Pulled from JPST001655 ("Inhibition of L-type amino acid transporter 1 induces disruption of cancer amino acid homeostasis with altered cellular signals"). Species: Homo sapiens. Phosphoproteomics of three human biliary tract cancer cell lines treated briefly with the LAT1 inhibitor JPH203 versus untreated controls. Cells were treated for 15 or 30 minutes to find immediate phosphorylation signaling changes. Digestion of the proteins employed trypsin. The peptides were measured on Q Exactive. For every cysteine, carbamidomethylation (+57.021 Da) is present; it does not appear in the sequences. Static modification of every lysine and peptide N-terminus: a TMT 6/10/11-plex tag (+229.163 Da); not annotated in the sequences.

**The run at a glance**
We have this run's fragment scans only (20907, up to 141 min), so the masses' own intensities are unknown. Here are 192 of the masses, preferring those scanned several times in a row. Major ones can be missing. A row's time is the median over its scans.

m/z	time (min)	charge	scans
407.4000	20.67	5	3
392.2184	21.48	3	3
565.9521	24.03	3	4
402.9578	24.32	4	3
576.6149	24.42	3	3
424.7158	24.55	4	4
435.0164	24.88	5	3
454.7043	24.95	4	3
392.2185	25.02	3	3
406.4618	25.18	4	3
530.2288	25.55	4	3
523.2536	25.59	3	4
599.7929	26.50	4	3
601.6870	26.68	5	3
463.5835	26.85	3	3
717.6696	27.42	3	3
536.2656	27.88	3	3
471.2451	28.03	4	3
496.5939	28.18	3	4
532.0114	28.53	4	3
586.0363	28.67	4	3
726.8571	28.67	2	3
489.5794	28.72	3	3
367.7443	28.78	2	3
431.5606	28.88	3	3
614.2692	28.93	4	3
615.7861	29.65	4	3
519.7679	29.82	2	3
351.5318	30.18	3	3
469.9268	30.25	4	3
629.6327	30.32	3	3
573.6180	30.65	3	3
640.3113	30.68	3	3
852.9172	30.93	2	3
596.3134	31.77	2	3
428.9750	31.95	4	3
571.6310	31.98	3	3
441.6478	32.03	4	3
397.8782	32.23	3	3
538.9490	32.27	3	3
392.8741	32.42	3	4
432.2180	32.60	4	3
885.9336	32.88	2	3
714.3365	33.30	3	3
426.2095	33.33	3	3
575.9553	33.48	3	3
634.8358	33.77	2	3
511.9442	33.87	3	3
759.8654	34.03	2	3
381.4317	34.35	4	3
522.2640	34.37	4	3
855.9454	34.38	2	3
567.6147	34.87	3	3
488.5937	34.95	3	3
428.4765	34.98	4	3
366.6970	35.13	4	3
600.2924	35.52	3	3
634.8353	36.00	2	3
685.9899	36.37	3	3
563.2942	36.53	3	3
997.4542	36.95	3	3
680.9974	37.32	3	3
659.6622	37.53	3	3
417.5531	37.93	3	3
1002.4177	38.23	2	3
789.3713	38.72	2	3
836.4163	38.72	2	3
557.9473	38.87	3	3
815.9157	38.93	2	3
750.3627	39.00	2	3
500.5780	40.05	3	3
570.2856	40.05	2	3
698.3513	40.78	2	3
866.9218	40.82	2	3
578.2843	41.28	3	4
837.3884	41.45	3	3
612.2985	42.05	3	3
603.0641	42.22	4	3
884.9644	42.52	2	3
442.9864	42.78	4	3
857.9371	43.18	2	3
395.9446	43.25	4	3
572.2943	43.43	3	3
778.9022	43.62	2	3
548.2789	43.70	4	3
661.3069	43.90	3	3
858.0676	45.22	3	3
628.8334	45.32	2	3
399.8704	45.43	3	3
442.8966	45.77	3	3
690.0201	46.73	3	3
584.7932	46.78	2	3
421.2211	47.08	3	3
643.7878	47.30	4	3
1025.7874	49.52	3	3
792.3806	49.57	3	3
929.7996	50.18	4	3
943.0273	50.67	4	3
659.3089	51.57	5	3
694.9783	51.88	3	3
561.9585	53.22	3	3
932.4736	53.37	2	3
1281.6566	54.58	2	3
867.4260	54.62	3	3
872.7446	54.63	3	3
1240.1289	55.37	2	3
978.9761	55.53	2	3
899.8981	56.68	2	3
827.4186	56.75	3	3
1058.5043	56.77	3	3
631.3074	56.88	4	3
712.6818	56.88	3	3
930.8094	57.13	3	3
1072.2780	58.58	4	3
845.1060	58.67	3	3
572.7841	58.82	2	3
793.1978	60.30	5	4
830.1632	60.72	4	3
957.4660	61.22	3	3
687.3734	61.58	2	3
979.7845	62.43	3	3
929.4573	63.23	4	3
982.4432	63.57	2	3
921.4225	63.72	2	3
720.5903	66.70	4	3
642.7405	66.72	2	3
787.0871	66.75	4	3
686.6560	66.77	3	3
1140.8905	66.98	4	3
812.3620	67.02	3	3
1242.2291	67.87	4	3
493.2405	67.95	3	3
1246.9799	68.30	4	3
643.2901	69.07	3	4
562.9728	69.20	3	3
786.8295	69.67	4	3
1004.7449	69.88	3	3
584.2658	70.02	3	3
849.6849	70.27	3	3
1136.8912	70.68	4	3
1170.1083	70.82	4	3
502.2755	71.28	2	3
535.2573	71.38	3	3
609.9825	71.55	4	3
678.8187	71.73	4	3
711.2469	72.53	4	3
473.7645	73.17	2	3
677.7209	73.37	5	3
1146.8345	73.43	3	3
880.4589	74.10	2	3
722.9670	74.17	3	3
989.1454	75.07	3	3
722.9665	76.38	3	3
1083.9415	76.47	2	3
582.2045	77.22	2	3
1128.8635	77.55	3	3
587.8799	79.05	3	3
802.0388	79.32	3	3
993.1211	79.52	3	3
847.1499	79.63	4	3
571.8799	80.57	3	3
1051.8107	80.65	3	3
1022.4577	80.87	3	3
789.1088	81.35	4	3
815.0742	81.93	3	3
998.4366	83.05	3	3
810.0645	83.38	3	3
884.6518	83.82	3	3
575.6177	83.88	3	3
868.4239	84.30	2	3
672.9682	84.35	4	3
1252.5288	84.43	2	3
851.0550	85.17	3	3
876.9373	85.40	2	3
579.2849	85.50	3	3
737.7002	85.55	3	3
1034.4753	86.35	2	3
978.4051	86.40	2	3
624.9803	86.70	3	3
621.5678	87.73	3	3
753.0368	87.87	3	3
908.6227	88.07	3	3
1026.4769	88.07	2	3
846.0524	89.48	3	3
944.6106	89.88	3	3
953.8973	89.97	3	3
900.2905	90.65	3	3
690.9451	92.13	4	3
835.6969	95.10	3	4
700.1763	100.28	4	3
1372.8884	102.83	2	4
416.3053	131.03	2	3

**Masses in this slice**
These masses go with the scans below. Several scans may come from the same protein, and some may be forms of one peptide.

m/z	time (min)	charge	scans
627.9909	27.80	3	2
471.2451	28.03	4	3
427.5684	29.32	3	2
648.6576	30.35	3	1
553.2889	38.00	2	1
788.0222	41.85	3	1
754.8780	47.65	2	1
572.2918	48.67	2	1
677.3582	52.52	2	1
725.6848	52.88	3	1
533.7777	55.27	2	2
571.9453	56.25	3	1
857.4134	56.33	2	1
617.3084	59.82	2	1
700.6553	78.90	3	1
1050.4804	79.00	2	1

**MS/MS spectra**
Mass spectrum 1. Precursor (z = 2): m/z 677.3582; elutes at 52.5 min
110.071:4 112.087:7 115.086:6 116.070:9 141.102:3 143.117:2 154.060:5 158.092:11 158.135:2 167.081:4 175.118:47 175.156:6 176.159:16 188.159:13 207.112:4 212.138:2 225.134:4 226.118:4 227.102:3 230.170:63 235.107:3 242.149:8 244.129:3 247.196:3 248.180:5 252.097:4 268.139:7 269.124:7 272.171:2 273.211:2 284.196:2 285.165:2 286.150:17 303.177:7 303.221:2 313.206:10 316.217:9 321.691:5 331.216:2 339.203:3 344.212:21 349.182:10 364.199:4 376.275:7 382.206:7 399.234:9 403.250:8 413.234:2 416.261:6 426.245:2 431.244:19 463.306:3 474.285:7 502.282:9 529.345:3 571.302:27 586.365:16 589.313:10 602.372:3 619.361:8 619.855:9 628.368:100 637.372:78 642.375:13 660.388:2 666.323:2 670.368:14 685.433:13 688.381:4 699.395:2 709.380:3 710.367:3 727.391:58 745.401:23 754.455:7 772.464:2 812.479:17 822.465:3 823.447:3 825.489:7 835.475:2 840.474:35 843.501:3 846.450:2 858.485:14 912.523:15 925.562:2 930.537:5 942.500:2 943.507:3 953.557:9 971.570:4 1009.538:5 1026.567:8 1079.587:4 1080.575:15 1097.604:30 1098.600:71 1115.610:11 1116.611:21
Fragment ions:
175.118  y(1)+
303.177  y(2)+
416.261  y(3)+
529.345  y(4)+
586.365  y(5)+
685.433  y(6)+
344.212  b(1)+
431.244  b(2)+
502.282  b(3)+
158.092  y(1)-NH3+
285.165  y(2)-H2O+
286.150  y(2)-NH3+
399.234  y(3)-NH3+
754.455  y(7)-H3PO4+
825.489  y(8)-H3PO4+
912.523  y(9)-H3PO4+
413.234  b(2)-H2O+
571.302  b(4)-H3PO4+
670.368  b(5)-H3PO4+
727.391  b(6)-H3PO4+
840.474  b(7)-H3PO4+
953.557  b(8)-H3PO4+
316.217  a(1)+
403.250  a(2)+
474.285  a(3)+
628.368  p-H3PO4++
242.149  internal-IQ
284.196  internal-GII
112.087  immonium R-NH3
230.170  cleaved tag
Top hit: NSAS[+79.9663]VGIIQR (prob. 99%)
Protein: Glycerol-3-phosphate acyltransferase 3 (GPAT3, Q53EU6)

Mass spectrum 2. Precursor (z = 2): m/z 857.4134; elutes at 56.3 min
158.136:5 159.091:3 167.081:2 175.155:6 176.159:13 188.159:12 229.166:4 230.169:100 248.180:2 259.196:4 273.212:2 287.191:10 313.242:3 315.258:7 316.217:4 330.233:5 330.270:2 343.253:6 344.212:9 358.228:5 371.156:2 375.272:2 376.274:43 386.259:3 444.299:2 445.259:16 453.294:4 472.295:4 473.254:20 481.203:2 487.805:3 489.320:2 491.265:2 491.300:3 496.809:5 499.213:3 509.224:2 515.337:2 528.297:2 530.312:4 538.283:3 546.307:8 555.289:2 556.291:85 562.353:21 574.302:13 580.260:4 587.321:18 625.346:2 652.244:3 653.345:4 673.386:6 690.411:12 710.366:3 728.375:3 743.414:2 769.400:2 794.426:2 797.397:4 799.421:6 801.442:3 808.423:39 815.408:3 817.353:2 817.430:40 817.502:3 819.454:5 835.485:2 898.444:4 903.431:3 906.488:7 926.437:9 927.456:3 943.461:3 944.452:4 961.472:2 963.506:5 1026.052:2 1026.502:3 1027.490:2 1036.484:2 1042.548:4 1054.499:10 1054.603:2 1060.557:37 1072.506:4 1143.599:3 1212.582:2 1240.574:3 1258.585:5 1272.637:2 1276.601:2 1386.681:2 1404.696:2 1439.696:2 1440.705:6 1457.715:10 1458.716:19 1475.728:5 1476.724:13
Fragment ions:
376.274  y(1)+
562.353  y(2)+
690.411  y(3)+
819.454  y(4)+
906.488  y(5)+
963.506  y(6)+
1060.557  y(7)+
287.191  b(1)+
344.212  b(2)+
473.254  b(3)+
673.386  y(3)-NH3+
801.442  y(4)-H2O+
1042.548  y(7)-H2O+
1143.599  y(8)-H3PO4+
1272.637  y(9)-H3PO4+
556.291  b(4)-H3PO4+
653.345  b(5)-H3PO4+
710.366  b(6)-H3PO4+
797.397  b(7)-H3PO4+
926.437  b(8)-H3PO4+
1054.499  b(9)-H3PO4+
1240.574  b(10)-H3PO4+
259.196  a(1)+
316.217  a(2)+
445.259  a(3)+
808.423  p-H3PO4++
371.156  internal-PGSE
499.213  internal-PGSEQ
159.091  immonium W
230.169  cleaved tag
Top hit: GGET[+79.9663]PGSEQWK (prob. 99%)
Protein: C-Jun-amino-terminal kinase-interacting protein 4 (SPAG9, O60271)

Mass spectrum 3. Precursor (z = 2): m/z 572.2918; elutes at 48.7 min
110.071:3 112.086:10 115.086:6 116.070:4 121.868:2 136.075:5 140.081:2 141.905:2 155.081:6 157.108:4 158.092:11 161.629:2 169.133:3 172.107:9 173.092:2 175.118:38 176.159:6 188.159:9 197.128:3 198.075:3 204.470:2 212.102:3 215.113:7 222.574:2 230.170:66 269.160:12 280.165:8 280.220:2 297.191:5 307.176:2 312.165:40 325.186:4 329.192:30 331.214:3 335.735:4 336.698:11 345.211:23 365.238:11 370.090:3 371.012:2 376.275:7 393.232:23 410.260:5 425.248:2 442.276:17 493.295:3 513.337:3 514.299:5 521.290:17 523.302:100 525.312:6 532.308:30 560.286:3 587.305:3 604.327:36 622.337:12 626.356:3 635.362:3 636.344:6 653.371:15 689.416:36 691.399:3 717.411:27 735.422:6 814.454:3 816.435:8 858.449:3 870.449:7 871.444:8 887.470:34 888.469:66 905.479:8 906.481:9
Fragment ions:
175.118  y(1)+
329.192  y(3)+
442.276  y(4)+
393.232  b(1)+
521.290  b(2)+
157.108  y(1)-H2O+
158.092  y(1)-NH3+
215.113  y(2)-NH3+
312.165  y(3)-NH3+
425.248  y(4)-NH3+
525.312  y(5)-H3PO4+
653.371  y(6)-H3PO4+
604.327  b(3)-H3PO4+
717.411  b(4)-H3PO4+
365.238  a(1)+
493.295  a(2)+
523.302  p-H3PO4++
155.081  internal-PG
112.086  immonium R-NH3
136.075  immonium Y
230.170  cleaved tag
Top hit: YQT[+79.9663]LPGR (prob. 99%)
Protein: Pleckstrin homology domain-containing family A member 7 (PLEKHA7, Q6IQ23)

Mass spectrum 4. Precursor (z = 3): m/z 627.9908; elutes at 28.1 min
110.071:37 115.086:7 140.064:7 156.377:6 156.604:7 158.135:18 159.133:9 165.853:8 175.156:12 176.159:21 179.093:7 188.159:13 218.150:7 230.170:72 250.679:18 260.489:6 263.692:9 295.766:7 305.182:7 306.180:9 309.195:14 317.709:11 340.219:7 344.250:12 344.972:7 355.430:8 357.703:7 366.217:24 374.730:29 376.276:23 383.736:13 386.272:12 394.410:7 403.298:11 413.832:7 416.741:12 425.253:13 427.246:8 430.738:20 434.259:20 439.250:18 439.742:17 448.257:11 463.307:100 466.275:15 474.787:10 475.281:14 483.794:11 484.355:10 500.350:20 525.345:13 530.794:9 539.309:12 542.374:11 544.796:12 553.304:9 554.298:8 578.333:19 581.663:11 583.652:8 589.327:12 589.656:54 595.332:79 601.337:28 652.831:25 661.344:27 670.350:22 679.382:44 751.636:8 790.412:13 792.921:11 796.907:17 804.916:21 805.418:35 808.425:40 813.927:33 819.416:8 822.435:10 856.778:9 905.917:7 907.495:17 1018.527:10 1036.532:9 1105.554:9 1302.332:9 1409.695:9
Fragment ions:
376.276  y(1)+
463.307  y(2)+
578.333  y(3)+
679.382  y(4)+
808.425  y(5)+
907.495  y(6)+
1036.532  y(7)+
386.272  b(1)+
542.374  b(2)+
340.219  b(3)++
790.412  y(5)-H2O+
1018.527  y(7)-H2O+
1105.554  y(8)-H3PO4+
525.345  b(2)-NH3+
374.730  b(4)-H3PO4++
439.250  b(5)-H3PO4++
553.304  b(7)-H3PO4++
661.344  b(9)-H3PO4++
595.332  p-H3PO4+++
110.071  immonium H
230.170  cleaved tag
Top hit: RRHS[+79.9663]EVETDSK (prob. 99%)
Protein: Cell growth-regulating nucleolar protein (LYAR, Q9NX58)

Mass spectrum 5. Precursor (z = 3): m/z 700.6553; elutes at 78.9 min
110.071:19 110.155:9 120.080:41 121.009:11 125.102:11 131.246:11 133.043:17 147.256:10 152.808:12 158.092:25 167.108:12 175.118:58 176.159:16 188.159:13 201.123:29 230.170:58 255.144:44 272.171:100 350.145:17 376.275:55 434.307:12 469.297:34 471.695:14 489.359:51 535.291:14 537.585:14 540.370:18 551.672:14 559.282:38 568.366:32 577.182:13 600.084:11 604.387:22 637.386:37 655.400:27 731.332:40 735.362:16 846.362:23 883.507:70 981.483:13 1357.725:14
Fragment ions:
175.118  y(1)+
272.171  y(2)+
559.282  y(5)+
731.332  y(7)+
846.362  y(8)+
981.483  b(7)+
158.092  y(1)-NH3+
255.144  y(2)-NH3+
469.297  b(3)-H3PO4+
568.366  b(4)-H3PO4+
655.400  b(5)-H3PO4+
735.362  b(5)-H2O+
883.507  b(7)-H3PO4+
201.123  internal-SL
133.043  immonium C(cam)
230.170  cleaved tag
Top hit: LGS[+79.9663]VSLDLCDGDTGEPR (prob. 98%)
Protein: eEF1A lysine and N-terminal methyltransferase (METTL13, Q8N6R0)

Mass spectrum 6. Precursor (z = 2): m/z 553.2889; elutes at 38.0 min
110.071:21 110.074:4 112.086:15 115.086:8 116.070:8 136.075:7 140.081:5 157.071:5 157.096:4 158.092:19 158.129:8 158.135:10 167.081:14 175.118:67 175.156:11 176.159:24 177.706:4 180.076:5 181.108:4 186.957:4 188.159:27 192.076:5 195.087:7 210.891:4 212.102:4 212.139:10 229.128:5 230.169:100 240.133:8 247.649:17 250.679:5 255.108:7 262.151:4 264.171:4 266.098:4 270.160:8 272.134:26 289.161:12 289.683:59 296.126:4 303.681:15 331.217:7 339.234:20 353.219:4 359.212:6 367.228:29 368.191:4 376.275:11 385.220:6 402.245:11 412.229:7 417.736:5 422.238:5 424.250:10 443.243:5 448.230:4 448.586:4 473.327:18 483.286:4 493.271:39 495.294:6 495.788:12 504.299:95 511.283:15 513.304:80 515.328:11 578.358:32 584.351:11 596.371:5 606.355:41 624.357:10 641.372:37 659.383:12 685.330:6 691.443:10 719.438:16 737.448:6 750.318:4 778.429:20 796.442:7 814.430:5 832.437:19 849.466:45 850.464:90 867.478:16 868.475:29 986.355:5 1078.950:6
Fragment ions:
175.118  y(1)+
289.161  y(2)+
402.245  y(3)+
515.328  y(4)+
367.228  b(1)+
424.250  b(2)+
158.092  y(1)-NH3+
272.134  y(2)-NH3+
385.220  y(3)-NH3+
584.351  y(5)-H3PO4+
641.372  y(6)-H3PO4+
493.271  b(3)-H3PO4+
606.355  b(4)-H3PO4+
303.681  b(4)-H3PO4++
719.438  b(5)-H3PO4+
339.234  a(1)+
504.299  p-H3PO4++
110.071  immonium H
112.086  immonium R-NH3
230.169  cleaved tag
Top hit: HGS[+79.9663]ILNR (prob. 99%)
Protein: Rho guanine nucleotide exchange factor 12 (ARHGEF12, Q9NZN5)

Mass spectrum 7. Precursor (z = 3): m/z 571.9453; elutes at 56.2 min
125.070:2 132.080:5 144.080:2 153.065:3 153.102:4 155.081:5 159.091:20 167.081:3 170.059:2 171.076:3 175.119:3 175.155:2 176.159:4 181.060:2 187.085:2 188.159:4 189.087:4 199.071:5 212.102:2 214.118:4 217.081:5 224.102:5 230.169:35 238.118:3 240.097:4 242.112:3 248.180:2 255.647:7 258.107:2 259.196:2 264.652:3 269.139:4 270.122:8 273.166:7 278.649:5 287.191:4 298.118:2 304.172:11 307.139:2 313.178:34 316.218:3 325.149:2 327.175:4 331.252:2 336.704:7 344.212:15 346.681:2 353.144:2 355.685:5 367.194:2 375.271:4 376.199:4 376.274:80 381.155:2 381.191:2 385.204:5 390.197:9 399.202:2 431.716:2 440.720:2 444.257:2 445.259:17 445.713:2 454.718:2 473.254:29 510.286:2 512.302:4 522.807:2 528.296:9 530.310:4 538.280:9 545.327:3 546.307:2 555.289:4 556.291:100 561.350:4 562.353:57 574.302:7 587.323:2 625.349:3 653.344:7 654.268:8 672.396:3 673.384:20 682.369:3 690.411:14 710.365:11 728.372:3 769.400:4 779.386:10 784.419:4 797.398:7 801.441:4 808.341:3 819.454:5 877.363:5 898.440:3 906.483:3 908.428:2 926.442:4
Same neutral mass as scan 2, in a different charge state and at about the same time. The peaks in common include that scan's b(1)+, b(2)+, b(3)+, y(1)+, y(2)+, y(3)+, y(4)+ and y(5)+.
Fragment ions:
376.274  y(1)+
562.353  y(2)+
690.411  y(3)+
819.454  y(4)+
906.483  y(5)+
287.191  b(1)+
344.212  b(2)+
473.254  b(3)+
654.268  b(4)+
808.341  b(6)+
545.327  y(2)-NH3+
273.166  y(2)-NH3++
672.396  y(3)-H2O+
673.384  y(3)-NH3+
801.441  y(4)-H2O+
556.291  b(4)-H3PO4+
653.344  b(5)-H3PO4+
710.365  b(6)-H3PO4+
797.398  b(7)-H3PO4+
877.363  b(7)-H2O+
926.442  b(8)-H3PO4+
259.196  a(1)+
316.218  a(2)+
445.259  a(3)+
155.081  internal-PG
189.087  internal-SE-CO
199.071  internal-SE-H2O
217.081  internal-SE
224.102  internal-PGS-H2O
240.097  internal-EQ-H2O
242.112  internal-PGS
258.107  internal-EQ
159.091  immonium W
230.169  cleaved tag
Top hit: GGET[+79.9663]PGSEQWK (prob. 99%)
Protein: C-Jun-amino-terminal kinase-interacting protein 4 (SPAG9, O60271)

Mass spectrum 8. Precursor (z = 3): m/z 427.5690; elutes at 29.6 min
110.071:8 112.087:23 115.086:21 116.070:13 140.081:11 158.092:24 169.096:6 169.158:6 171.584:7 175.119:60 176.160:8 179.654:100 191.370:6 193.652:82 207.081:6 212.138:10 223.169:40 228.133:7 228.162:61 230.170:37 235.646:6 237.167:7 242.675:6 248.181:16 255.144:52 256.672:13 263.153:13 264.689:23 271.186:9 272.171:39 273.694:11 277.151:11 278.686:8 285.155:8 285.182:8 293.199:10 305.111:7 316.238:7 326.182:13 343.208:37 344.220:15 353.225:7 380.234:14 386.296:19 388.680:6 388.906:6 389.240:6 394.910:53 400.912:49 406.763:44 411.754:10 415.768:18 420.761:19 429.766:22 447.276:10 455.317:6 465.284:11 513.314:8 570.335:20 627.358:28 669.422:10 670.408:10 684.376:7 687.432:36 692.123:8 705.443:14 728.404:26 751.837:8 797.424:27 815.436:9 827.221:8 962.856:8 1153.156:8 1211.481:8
Fragment ions: nothing assigned
Top hit: no peptide assigned

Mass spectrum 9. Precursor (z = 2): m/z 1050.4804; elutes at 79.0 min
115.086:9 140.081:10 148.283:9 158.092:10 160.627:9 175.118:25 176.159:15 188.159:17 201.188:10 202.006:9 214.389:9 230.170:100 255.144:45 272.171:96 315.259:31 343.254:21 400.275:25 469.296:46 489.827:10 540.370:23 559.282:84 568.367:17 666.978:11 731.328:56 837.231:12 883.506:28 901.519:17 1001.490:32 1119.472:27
Same neutral mass as scan 5, in a different charge state and at about the same time. The peaks in common include scan 5's y(1)+, y(2)+, y(5)+ and y(7)+.
Fragment ions:
175.118  y(1)+
272.171  y(2)+
559.282  y(5)+
731.328  y(7)+
1119.472  y(10)+
343.254  b(1)+
400.275  b(2)+
158.092  y(1)-NH3+
255.144  y(2)-NH3+
469.296  b(3)-H3PO4+
568.367  b(4)-H3PO4+
883.506  b(7)-H3PO4+
315.259  a(1)+
1001.490  p-H3PO4++
230.170  cleaved tag
Top hit: LGS[+79.9663]VSLDLCDGDTGEPR (prob. 98%)
Protein: eEF1A lysine and N-terminal methyltransferase (METTL13, Q8N6R0)

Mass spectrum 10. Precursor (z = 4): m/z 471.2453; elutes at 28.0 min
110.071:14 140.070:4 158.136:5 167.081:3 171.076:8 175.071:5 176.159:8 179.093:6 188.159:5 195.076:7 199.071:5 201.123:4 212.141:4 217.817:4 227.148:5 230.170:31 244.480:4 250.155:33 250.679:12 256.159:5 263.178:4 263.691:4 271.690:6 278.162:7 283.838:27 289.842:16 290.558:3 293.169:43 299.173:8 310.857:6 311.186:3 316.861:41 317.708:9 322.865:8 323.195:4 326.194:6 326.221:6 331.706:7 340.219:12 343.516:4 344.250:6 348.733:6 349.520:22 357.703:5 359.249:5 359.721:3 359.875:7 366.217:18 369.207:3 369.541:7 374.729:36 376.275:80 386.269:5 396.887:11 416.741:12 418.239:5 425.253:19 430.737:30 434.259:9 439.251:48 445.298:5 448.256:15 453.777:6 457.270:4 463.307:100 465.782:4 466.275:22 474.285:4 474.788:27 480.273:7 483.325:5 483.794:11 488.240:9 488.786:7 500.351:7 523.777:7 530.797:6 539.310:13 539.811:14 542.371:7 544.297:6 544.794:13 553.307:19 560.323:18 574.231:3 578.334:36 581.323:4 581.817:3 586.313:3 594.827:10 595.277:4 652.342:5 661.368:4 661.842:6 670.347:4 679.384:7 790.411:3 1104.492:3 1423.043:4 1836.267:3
The same neutral mass as scan 4, in a different charge state and at about the same time. The peaks in common include scan 4's b(1)+, b(2)+, b(3)++, y(1)+, y(2)+, y(3)+ and y(4)+.
Fragment ions:
376.275  y(1)+
463.307  y(2)+
578.334  y(3)+
679.384  y(4)+
386.269  b(1)+
542.371  b(2)+
271.690  b(2)++
340.219  b(3)++
227.148  b(3)+++
488.240  b(5)++
359.249  y(1)-NH3+
445.298  y(2)-H2O+
560.323  y(3)-H2O+
661.368  y(4)-H2O+
790.411  y(5)-H2O+
263.178  b(2)-NH3++
331.706  b(3)-NH3++
374.729  b(4)-H3PO4++
439.251  b(5)-H3PO4++
488.786  b(6)-H3PO4++
553.307  b(7)-H3PO4++
110.071  immonium H
230.170  cleaved tag
Top hit: RRHS[+79.9663]EVETDSK (prob. 99%)
Protein: Cell growth-regulating nucleolar protein (LYAR, Q9NX58)

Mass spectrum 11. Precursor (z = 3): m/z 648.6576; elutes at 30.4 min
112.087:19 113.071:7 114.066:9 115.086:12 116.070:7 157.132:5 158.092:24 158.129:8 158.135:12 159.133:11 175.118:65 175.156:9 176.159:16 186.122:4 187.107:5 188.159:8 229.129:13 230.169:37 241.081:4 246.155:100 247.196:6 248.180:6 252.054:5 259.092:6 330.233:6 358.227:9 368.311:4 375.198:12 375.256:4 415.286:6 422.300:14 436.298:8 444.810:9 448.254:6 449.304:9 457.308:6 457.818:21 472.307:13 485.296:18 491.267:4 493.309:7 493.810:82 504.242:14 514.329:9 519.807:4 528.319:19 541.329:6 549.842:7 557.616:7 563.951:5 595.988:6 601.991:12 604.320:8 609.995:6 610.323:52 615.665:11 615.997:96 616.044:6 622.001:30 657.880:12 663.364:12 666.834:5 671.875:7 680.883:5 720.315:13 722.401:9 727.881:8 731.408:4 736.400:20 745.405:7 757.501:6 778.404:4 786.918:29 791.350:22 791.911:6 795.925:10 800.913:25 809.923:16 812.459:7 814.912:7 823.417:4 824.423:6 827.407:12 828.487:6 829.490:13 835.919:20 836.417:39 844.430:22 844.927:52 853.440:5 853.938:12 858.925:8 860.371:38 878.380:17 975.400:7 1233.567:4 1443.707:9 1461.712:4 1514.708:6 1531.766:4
Fragment ions:
175.118  y(1)+
246.155  y(2)+
375.198  y(3)+
504.242  y(4)+
720.315  y(6)+
791.350  y(7)+
358.227  b(1)+
514.329  b(2)+
436.298  b(3)++
493.810  b(4)++
158.092  y(1)-NH3+
229.129  y(2)-NH3+
860.371  y(8)-H3PO4+
975.400  y(9)-H3PO4+
666.834  y(10)-H3PO4++
485.296  b(4)-NH3++
528.319  b(5)-H3PO4++
604.320  b(6)-NH3++
671.875  b(8)-H3PO4++
736.400  b(9)-H3PO4++
800.913  b(10)-H3PO4++
330.233  a(1)+
615.997  p-H3PO4+++
241.081  internal-EE-H2O
259.092  internal-EE
112.087  immonium R-NH3
230.169  cleaved tag
Top hit: QRKDS[+79.9663]ASEEEAR (prob. 99%)
Protein: Cell growth-regulating nucleolar protein (LYAR, Q9NX58)

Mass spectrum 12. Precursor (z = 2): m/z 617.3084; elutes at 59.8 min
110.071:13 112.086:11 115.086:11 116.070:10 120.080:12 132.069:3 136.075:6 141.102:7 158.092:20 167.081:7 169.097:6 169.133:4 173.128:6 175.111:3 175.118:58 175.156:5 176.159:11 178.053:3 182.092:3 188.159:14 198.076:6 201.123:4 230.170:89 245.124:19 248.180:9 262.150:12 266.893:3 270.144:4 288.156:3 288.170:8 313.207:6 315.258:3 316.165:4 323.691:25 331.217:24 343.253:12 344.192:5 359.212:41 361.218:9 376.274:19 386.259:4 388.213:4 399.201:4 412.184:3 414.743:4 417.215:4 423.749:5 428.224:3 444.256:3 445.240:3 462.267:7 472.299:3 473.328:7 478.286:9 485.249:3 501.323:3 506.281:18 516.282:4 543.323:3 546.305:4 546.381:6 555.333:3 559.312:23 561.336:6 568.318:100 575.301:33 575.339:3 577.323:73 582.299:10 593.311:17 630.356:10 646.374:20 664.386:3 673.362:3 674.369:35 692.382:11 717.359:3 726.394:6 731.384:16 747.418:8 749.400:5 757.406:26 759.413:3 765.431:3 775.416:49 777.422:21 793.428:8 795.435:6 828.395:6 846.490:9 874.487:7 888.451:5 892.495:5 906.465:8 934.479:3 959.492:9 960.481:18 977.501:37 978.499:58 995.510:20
Fragment ions:
175.118  y(1)+
262.150  y(2)+
361.218  y(3)+
462.267  y(4)+
561.336  y(5)+
359.212  b(1)+
506.281  b(2)+
158.092  y(1)-NH3+
245.124  y(2)-NH3+
344.192  y(3)-NH3+
444.256  y(4)-H2O+
445.240  y(4)-NH3+
543.323  y(5)-H2O+
630.356  y(6)-H3PO4+
777.422  y(7)-H3PO4+
575.301  b(3)-H3PO4+
674.369  b(4)-H3PO4+
775.416  b(5)-H3PO4+
874.487  b(6)-H3PO4+
331.217  a(1)+
478.286  a(2)+
568.318  p-H3PO4++
270.144  internal-TVS-H2O
288.156  internal-TVS
112.086  immonium R-NH3
120.080  immonium F
230.170  cleaved tag
Top hit: EFS[+79.9663]VTVSR (prob. 90%) / EFSVT[+79.9663]VSR (prob. 10%)
These differ only in where the modification sits.
Protein: Cytospin-B (SPECC1, Q5M775)

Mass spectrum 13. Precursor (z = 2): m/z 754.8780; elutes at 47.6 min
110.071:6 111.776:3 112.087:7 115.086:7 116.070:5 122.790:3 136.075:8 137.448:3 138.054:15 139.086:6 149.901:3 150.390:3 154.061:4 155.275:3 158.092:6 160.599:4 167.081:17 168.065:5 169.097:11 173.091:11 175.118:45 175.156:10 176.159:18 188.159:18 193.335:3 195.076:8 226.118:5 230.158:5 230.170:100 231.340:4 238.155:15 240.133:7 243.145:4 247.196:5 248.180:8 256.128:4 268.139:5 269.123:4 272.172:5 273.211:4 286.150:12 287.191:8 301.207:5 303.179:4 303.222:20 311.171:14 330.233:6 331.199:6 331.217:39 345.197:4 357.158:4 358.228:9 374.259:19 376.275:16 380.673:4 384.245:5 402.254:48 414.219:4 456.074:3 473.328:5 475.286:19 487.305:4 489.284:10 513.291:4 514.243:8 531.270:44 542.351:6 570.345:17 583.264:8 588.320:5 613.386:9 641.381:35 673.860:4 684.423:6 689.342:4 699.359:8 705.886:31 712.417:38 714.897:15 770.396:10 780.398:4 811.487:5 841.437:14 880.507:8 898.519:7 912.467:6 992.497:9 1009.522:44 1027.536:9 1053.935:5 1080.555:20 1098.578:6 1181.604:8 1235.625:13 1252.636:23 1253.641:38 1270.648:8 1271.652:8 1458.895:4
Fragment ions:
175.118  y(1)+
303.179  y(2)+
531.270  y(4)+
331.217  b(1)+
402.254  b(2)+
570.345  b(4)+
641.381  b(5)+
712.417  b(6)+
811.487  b(7)+
158.092  y(1)-NH3+
286.150  y(2)-NH3+
514.243  y(4)-NH3+
699.359  y(6)-H3PO4+
770.396  y(7)-H3PO4+
841.437  y(8)-H3PO4+
912.467  y(9)-H3PO4+
1009.522  y(10)-H3PO4+
1080.555  y(11)-H3PO4+
384.245  b(2)-H2O+
880.507  b(8)-H3PO4+
303.222  a(1)+
374.259  a(2)+
542.351  a(4)+
613.386  a(5)+
684.423  a(6)+
705.886  p-H3PO4++
169.097  internal-AP
240.133  internal-APA
311.171  internal-APAA
357.158  internal-PMQ
112.087  immonium R-NH3
230.170  cleaved tag
Top hit: TAPAAAVS[+79.9663]PMQR (prob. 99%)
Protein: Cytospin-B (SPECC1, Q5M775)

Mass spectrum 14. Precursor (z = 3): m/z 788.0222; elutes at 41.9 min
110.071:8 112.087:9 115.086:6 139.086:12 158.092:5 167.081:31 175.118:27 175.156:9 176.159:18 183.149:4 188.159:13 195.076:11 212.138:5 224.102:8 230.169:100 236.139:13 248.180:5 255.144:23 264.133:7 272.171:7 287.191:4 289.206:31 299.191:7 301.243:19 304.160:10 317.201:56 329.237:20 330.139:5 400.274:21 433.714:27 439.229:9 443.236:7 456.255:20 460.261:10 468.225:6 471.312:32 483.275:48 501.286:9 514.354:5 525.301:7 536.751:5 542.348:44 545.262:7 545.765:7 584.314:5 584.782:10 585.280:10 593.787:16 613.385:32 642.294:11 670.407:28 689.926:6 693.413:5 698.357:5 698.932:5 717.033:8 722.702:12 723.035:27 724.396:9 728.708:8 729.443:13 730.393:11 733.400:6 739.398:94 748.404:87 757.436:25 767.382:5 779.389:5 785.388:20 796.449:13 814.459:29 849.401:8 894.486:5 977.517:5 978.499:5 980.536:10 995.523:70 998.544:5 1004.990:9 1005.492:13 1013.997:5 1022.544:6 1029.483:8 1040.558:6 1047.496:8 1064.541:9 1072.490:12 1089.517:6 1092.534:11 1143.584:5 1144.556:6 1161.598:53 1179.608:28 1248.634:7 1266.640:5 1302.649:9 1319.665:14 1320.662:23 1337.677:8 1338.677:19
Fragment ions:
175.118  y(1)+
304.160  y(2)+
460.261  y(3)+
433.714  y(7)++
329.237  b(1)+
400.274  b(2)+
471.312  b(3)+
542.348  b(4)+
613.385  b(5)+
670.407  b(6)+
757.436  b(7)+
814.459  b(8)+
158.092  y(1)-NH3+
443.236  y(3)-NH3+
849.401  y(7)-NH3+
468.225  y(8)-H3PO4++
1089.517  y(10)-H3PO4+
545.262  y(10)-H3PO4++
593.787  y(11)-H3PO4++
796.449  b(8)-H2O+
980.536  b(10)-H3PO4+
301.243  a(1)+
514.354  a(4)+
729.443  a(7)+
110.071  immonium H
112.087  immonium R-NH3
230.169  cleaved tag
545.765  y(10)-H3PO4++ 13C
Top hit: VAAAAGSGPS[+79.9663]PPGS[+79.9663]PGHDRER (prob. 99%)
Protein: Phosphatidylinositol 4-kinase type 2-alpha (PI4K2A, Q9BTU6)

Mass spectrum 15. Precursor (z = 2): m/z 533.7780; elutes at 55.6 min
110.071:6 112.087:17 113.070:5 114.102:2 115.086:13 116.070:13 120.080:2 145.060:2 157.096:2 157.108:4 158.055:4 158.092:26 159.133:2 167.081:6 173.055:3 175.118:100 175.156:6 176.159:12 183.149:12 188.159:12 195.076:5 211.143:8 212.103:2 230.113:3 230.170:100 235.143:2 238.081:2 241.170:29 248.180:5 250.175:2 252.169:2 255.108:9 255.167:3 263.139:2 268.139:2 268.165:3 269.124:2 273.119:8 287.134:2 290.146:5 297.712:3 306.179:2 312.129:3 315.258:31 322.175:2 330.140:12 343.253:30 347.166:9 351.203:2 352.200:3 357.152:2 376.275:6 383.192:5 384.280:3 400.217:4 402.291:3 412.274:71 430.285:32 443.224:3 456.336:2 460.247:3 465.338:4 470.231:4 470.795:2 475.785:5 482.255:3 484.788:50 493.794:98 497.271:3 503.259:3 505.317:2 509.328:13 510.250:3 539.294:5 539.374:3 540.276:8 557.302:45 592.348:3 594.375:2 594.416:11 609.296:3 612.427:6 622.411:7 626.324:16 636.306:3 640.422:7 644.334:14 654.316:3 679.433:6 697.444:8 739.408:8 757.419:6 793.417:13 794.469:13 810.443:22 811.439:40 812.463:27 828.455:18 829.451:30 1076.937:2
Fragment ions:
175.118  y(1)+
290.146  y(2)+
347.166  y(3)+
460.247  y(4)+
557.302  y(5)+
343.253  b(1)+
510.250  b(2)+
157.108  y(1)-H2O+
158.092  y(1)-NH3+
273.119  y(2)-NH3+
330.140  y(3)-NH3+
443.224  y(4)-NH3+
539.294  y(5)-H2O+
540.276  y(5)-NH3+
626.324  y(6)-H3PO4+
412.274  b(2)-H3PO4+
509.328  b(3)-H3PO4+
622.411  b(4)-H3PO4+
679.433  b(5)-H3PO4+
315.258  a(1)+
482.255  a(2)+
484.788  p-H3PO4++
268.165  internal-PLG
383.192  internal-PLGD
112.087  immonium R-NH3
230.170  cleaved tag
Top hit: IS[+79.9663]PLGDR (prob. 50%) / LS[+79.9663]PLGDR (prob. 50%)
The sequence fits with Ile and with Leu.
Protein: Protein FAM156A/FAM156B (FAM156A, Q8NDB6) (or a close relative)

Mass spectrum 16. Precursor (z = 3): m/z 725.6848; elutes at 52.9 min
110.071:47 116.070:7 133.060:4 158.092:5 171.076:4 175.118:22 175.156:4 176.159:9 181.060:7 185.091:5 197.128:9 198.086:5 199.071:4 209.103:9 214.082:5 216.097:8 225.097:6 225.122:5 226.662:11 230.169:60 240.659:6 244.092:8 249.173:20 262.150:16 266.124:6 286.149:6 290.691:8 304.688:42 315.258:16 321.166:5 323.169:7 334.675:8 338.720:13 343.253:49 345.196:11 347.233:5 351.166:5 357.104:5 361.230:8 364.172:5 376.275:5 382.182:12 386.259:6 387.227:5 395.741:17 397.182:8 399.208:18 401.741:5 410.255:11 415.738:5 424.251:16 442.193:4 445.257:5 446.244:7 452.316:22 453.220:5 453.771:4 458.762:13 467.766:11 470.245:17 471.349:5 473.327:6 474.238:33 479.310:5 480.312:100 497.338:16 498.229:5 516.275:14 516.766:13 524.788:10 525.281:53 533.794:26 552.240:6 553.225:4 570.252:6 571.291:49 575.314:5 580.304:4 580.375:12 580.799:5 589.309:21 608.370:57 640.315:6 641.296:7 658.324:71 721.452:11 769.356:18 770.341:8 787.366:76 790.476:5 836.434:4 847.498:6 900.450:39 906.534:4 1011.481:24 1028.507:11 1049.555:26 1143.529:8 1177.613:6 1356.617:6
Fragment ions:
175.118  y(1)+
262.150  y(2)+
399.208  y(3)+
470.245  y(4)+
571.291  y(5)+
286.149  y(5)++
658.324  y(6)+
787.366  y(7)+
900.450  y(8)+
1028.507  y(9)+
1143.529  y(10)+
343.253  b(1)+
480.312  b(2)+
240.659  b(2)++
608.370  b(3)+
304.688  b(3)++
721.452  b(4)+
361.230  b(4)++
158.092  y(1)-NH3+
382.182  y(3)-NH3+
453.220  y(4)-NH3+
640.315  y(6)-H2O+
641.296  y(6)-NH3+
769.356  y(7)-H2O+
770.341  y(7)-NH3+
1011.481  y(9)-NH3+
1356.617  y(13)-H3PO4+
790.476  b(5)-H3PO4+
395.741  b(5)-H3PO4++
847.498  b(6)-H3PO4+
424.251  b(6)-H3PO4++
467.766  b(7)-H3PO4++
1049.555  b(8)-H3PO4+
525.281  b(8)-H3PO4++
1177.613  b(9)-H3PO4+
589.309  b(9)-H3PO4++
315.258  a(1)+
452.316  a(2)+
580.375  a(3)+
209.103  internal-AH
216.097  internal-DQ-CO
225.097  internal-HS
244.092  internal-DQ
266.124  internal-HQ
397.182  internal-STAH
110.071  immonium H
230.169  cleaved tag
Top hit: LHQLS[+79.9663]GSDQLESTAHSR (prob. 98%)
Protein: C-Jun-amino-terminal kinase-interacting protein 4 (SPAG9, O60271)

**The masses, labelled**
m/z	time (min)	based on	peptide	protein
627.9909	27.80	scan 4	RRHS[+79.9663]EVETDSK	LYAR
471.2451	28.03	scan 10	RRHS[+79.9663]EVETDSK	LYAR
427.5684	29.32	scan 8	not assigned	-
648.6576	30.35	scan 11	QRKDS[+79.9663]ASEEEAR	LYAR
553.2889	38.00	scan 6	HGS[+79.9663]ILNR	ARHGEF12
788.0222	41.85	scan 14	VAAAAGSGPS[+79.9663]PPGS[+79.9663]PGHDRER	PI4K2A
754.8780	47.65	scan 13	TAPAAAVS[+79.9663]PMQR	SPECC1
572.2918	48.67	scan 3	YQT[+79.9663]LPGR	PLEKHA7
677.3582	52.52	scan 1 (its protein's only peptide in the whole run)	NSAS[+79.9663]VGIIQR	GPAT3 (rests on one peptide)
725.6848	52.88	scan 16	LHQLS[+79.9663]GSDQLESTAHSR	SPAG9
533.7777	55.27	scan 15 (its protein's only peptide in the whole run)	IS[+79.9663]PLGDR (I or L uncertain)	FAM156A (or a close relative) (rests on one peptide)
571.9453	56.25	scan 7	GGET[+79.9663]PGSEQWK	SPAG9
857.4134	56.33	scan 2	GGET[+79.9663]PGSEQWK	SPAG9
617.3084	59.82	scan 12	EFS[+79.9663]VTVSR (site uncertain)	SPECC1
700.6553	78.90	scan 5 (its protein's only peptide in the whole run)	LGS[+79.9663]VSLDLCDGDTGEPR	METTL13 (rests on one peptide)
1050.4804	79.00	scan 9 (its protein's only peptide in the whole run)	LGS[+79.9663]VSLDLCDGDTGEPR	METTL13 (rests on one peptide)

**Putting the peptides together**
- Scans 2, 7 and 16: 2 peptides of C-Jun-amino-terminal kinase-interacting protein 4 (SPAG9, O60271). These scans cover residues 179-195 and 223-233 of its 1321 residues.
- Scans 4, 10 and 11: 2 peptides of Cell growth-regulating nucleolar protein (LYAR, Q9NX58). These scans cover residues 254-265 and 273-283 of its 379 residues.
- Scans 12 and 13: 2 peptides of Cytospin-B (SPECC1, Q5M775). These scans cover residues 110-117 and 856-867 of its 1068 residues.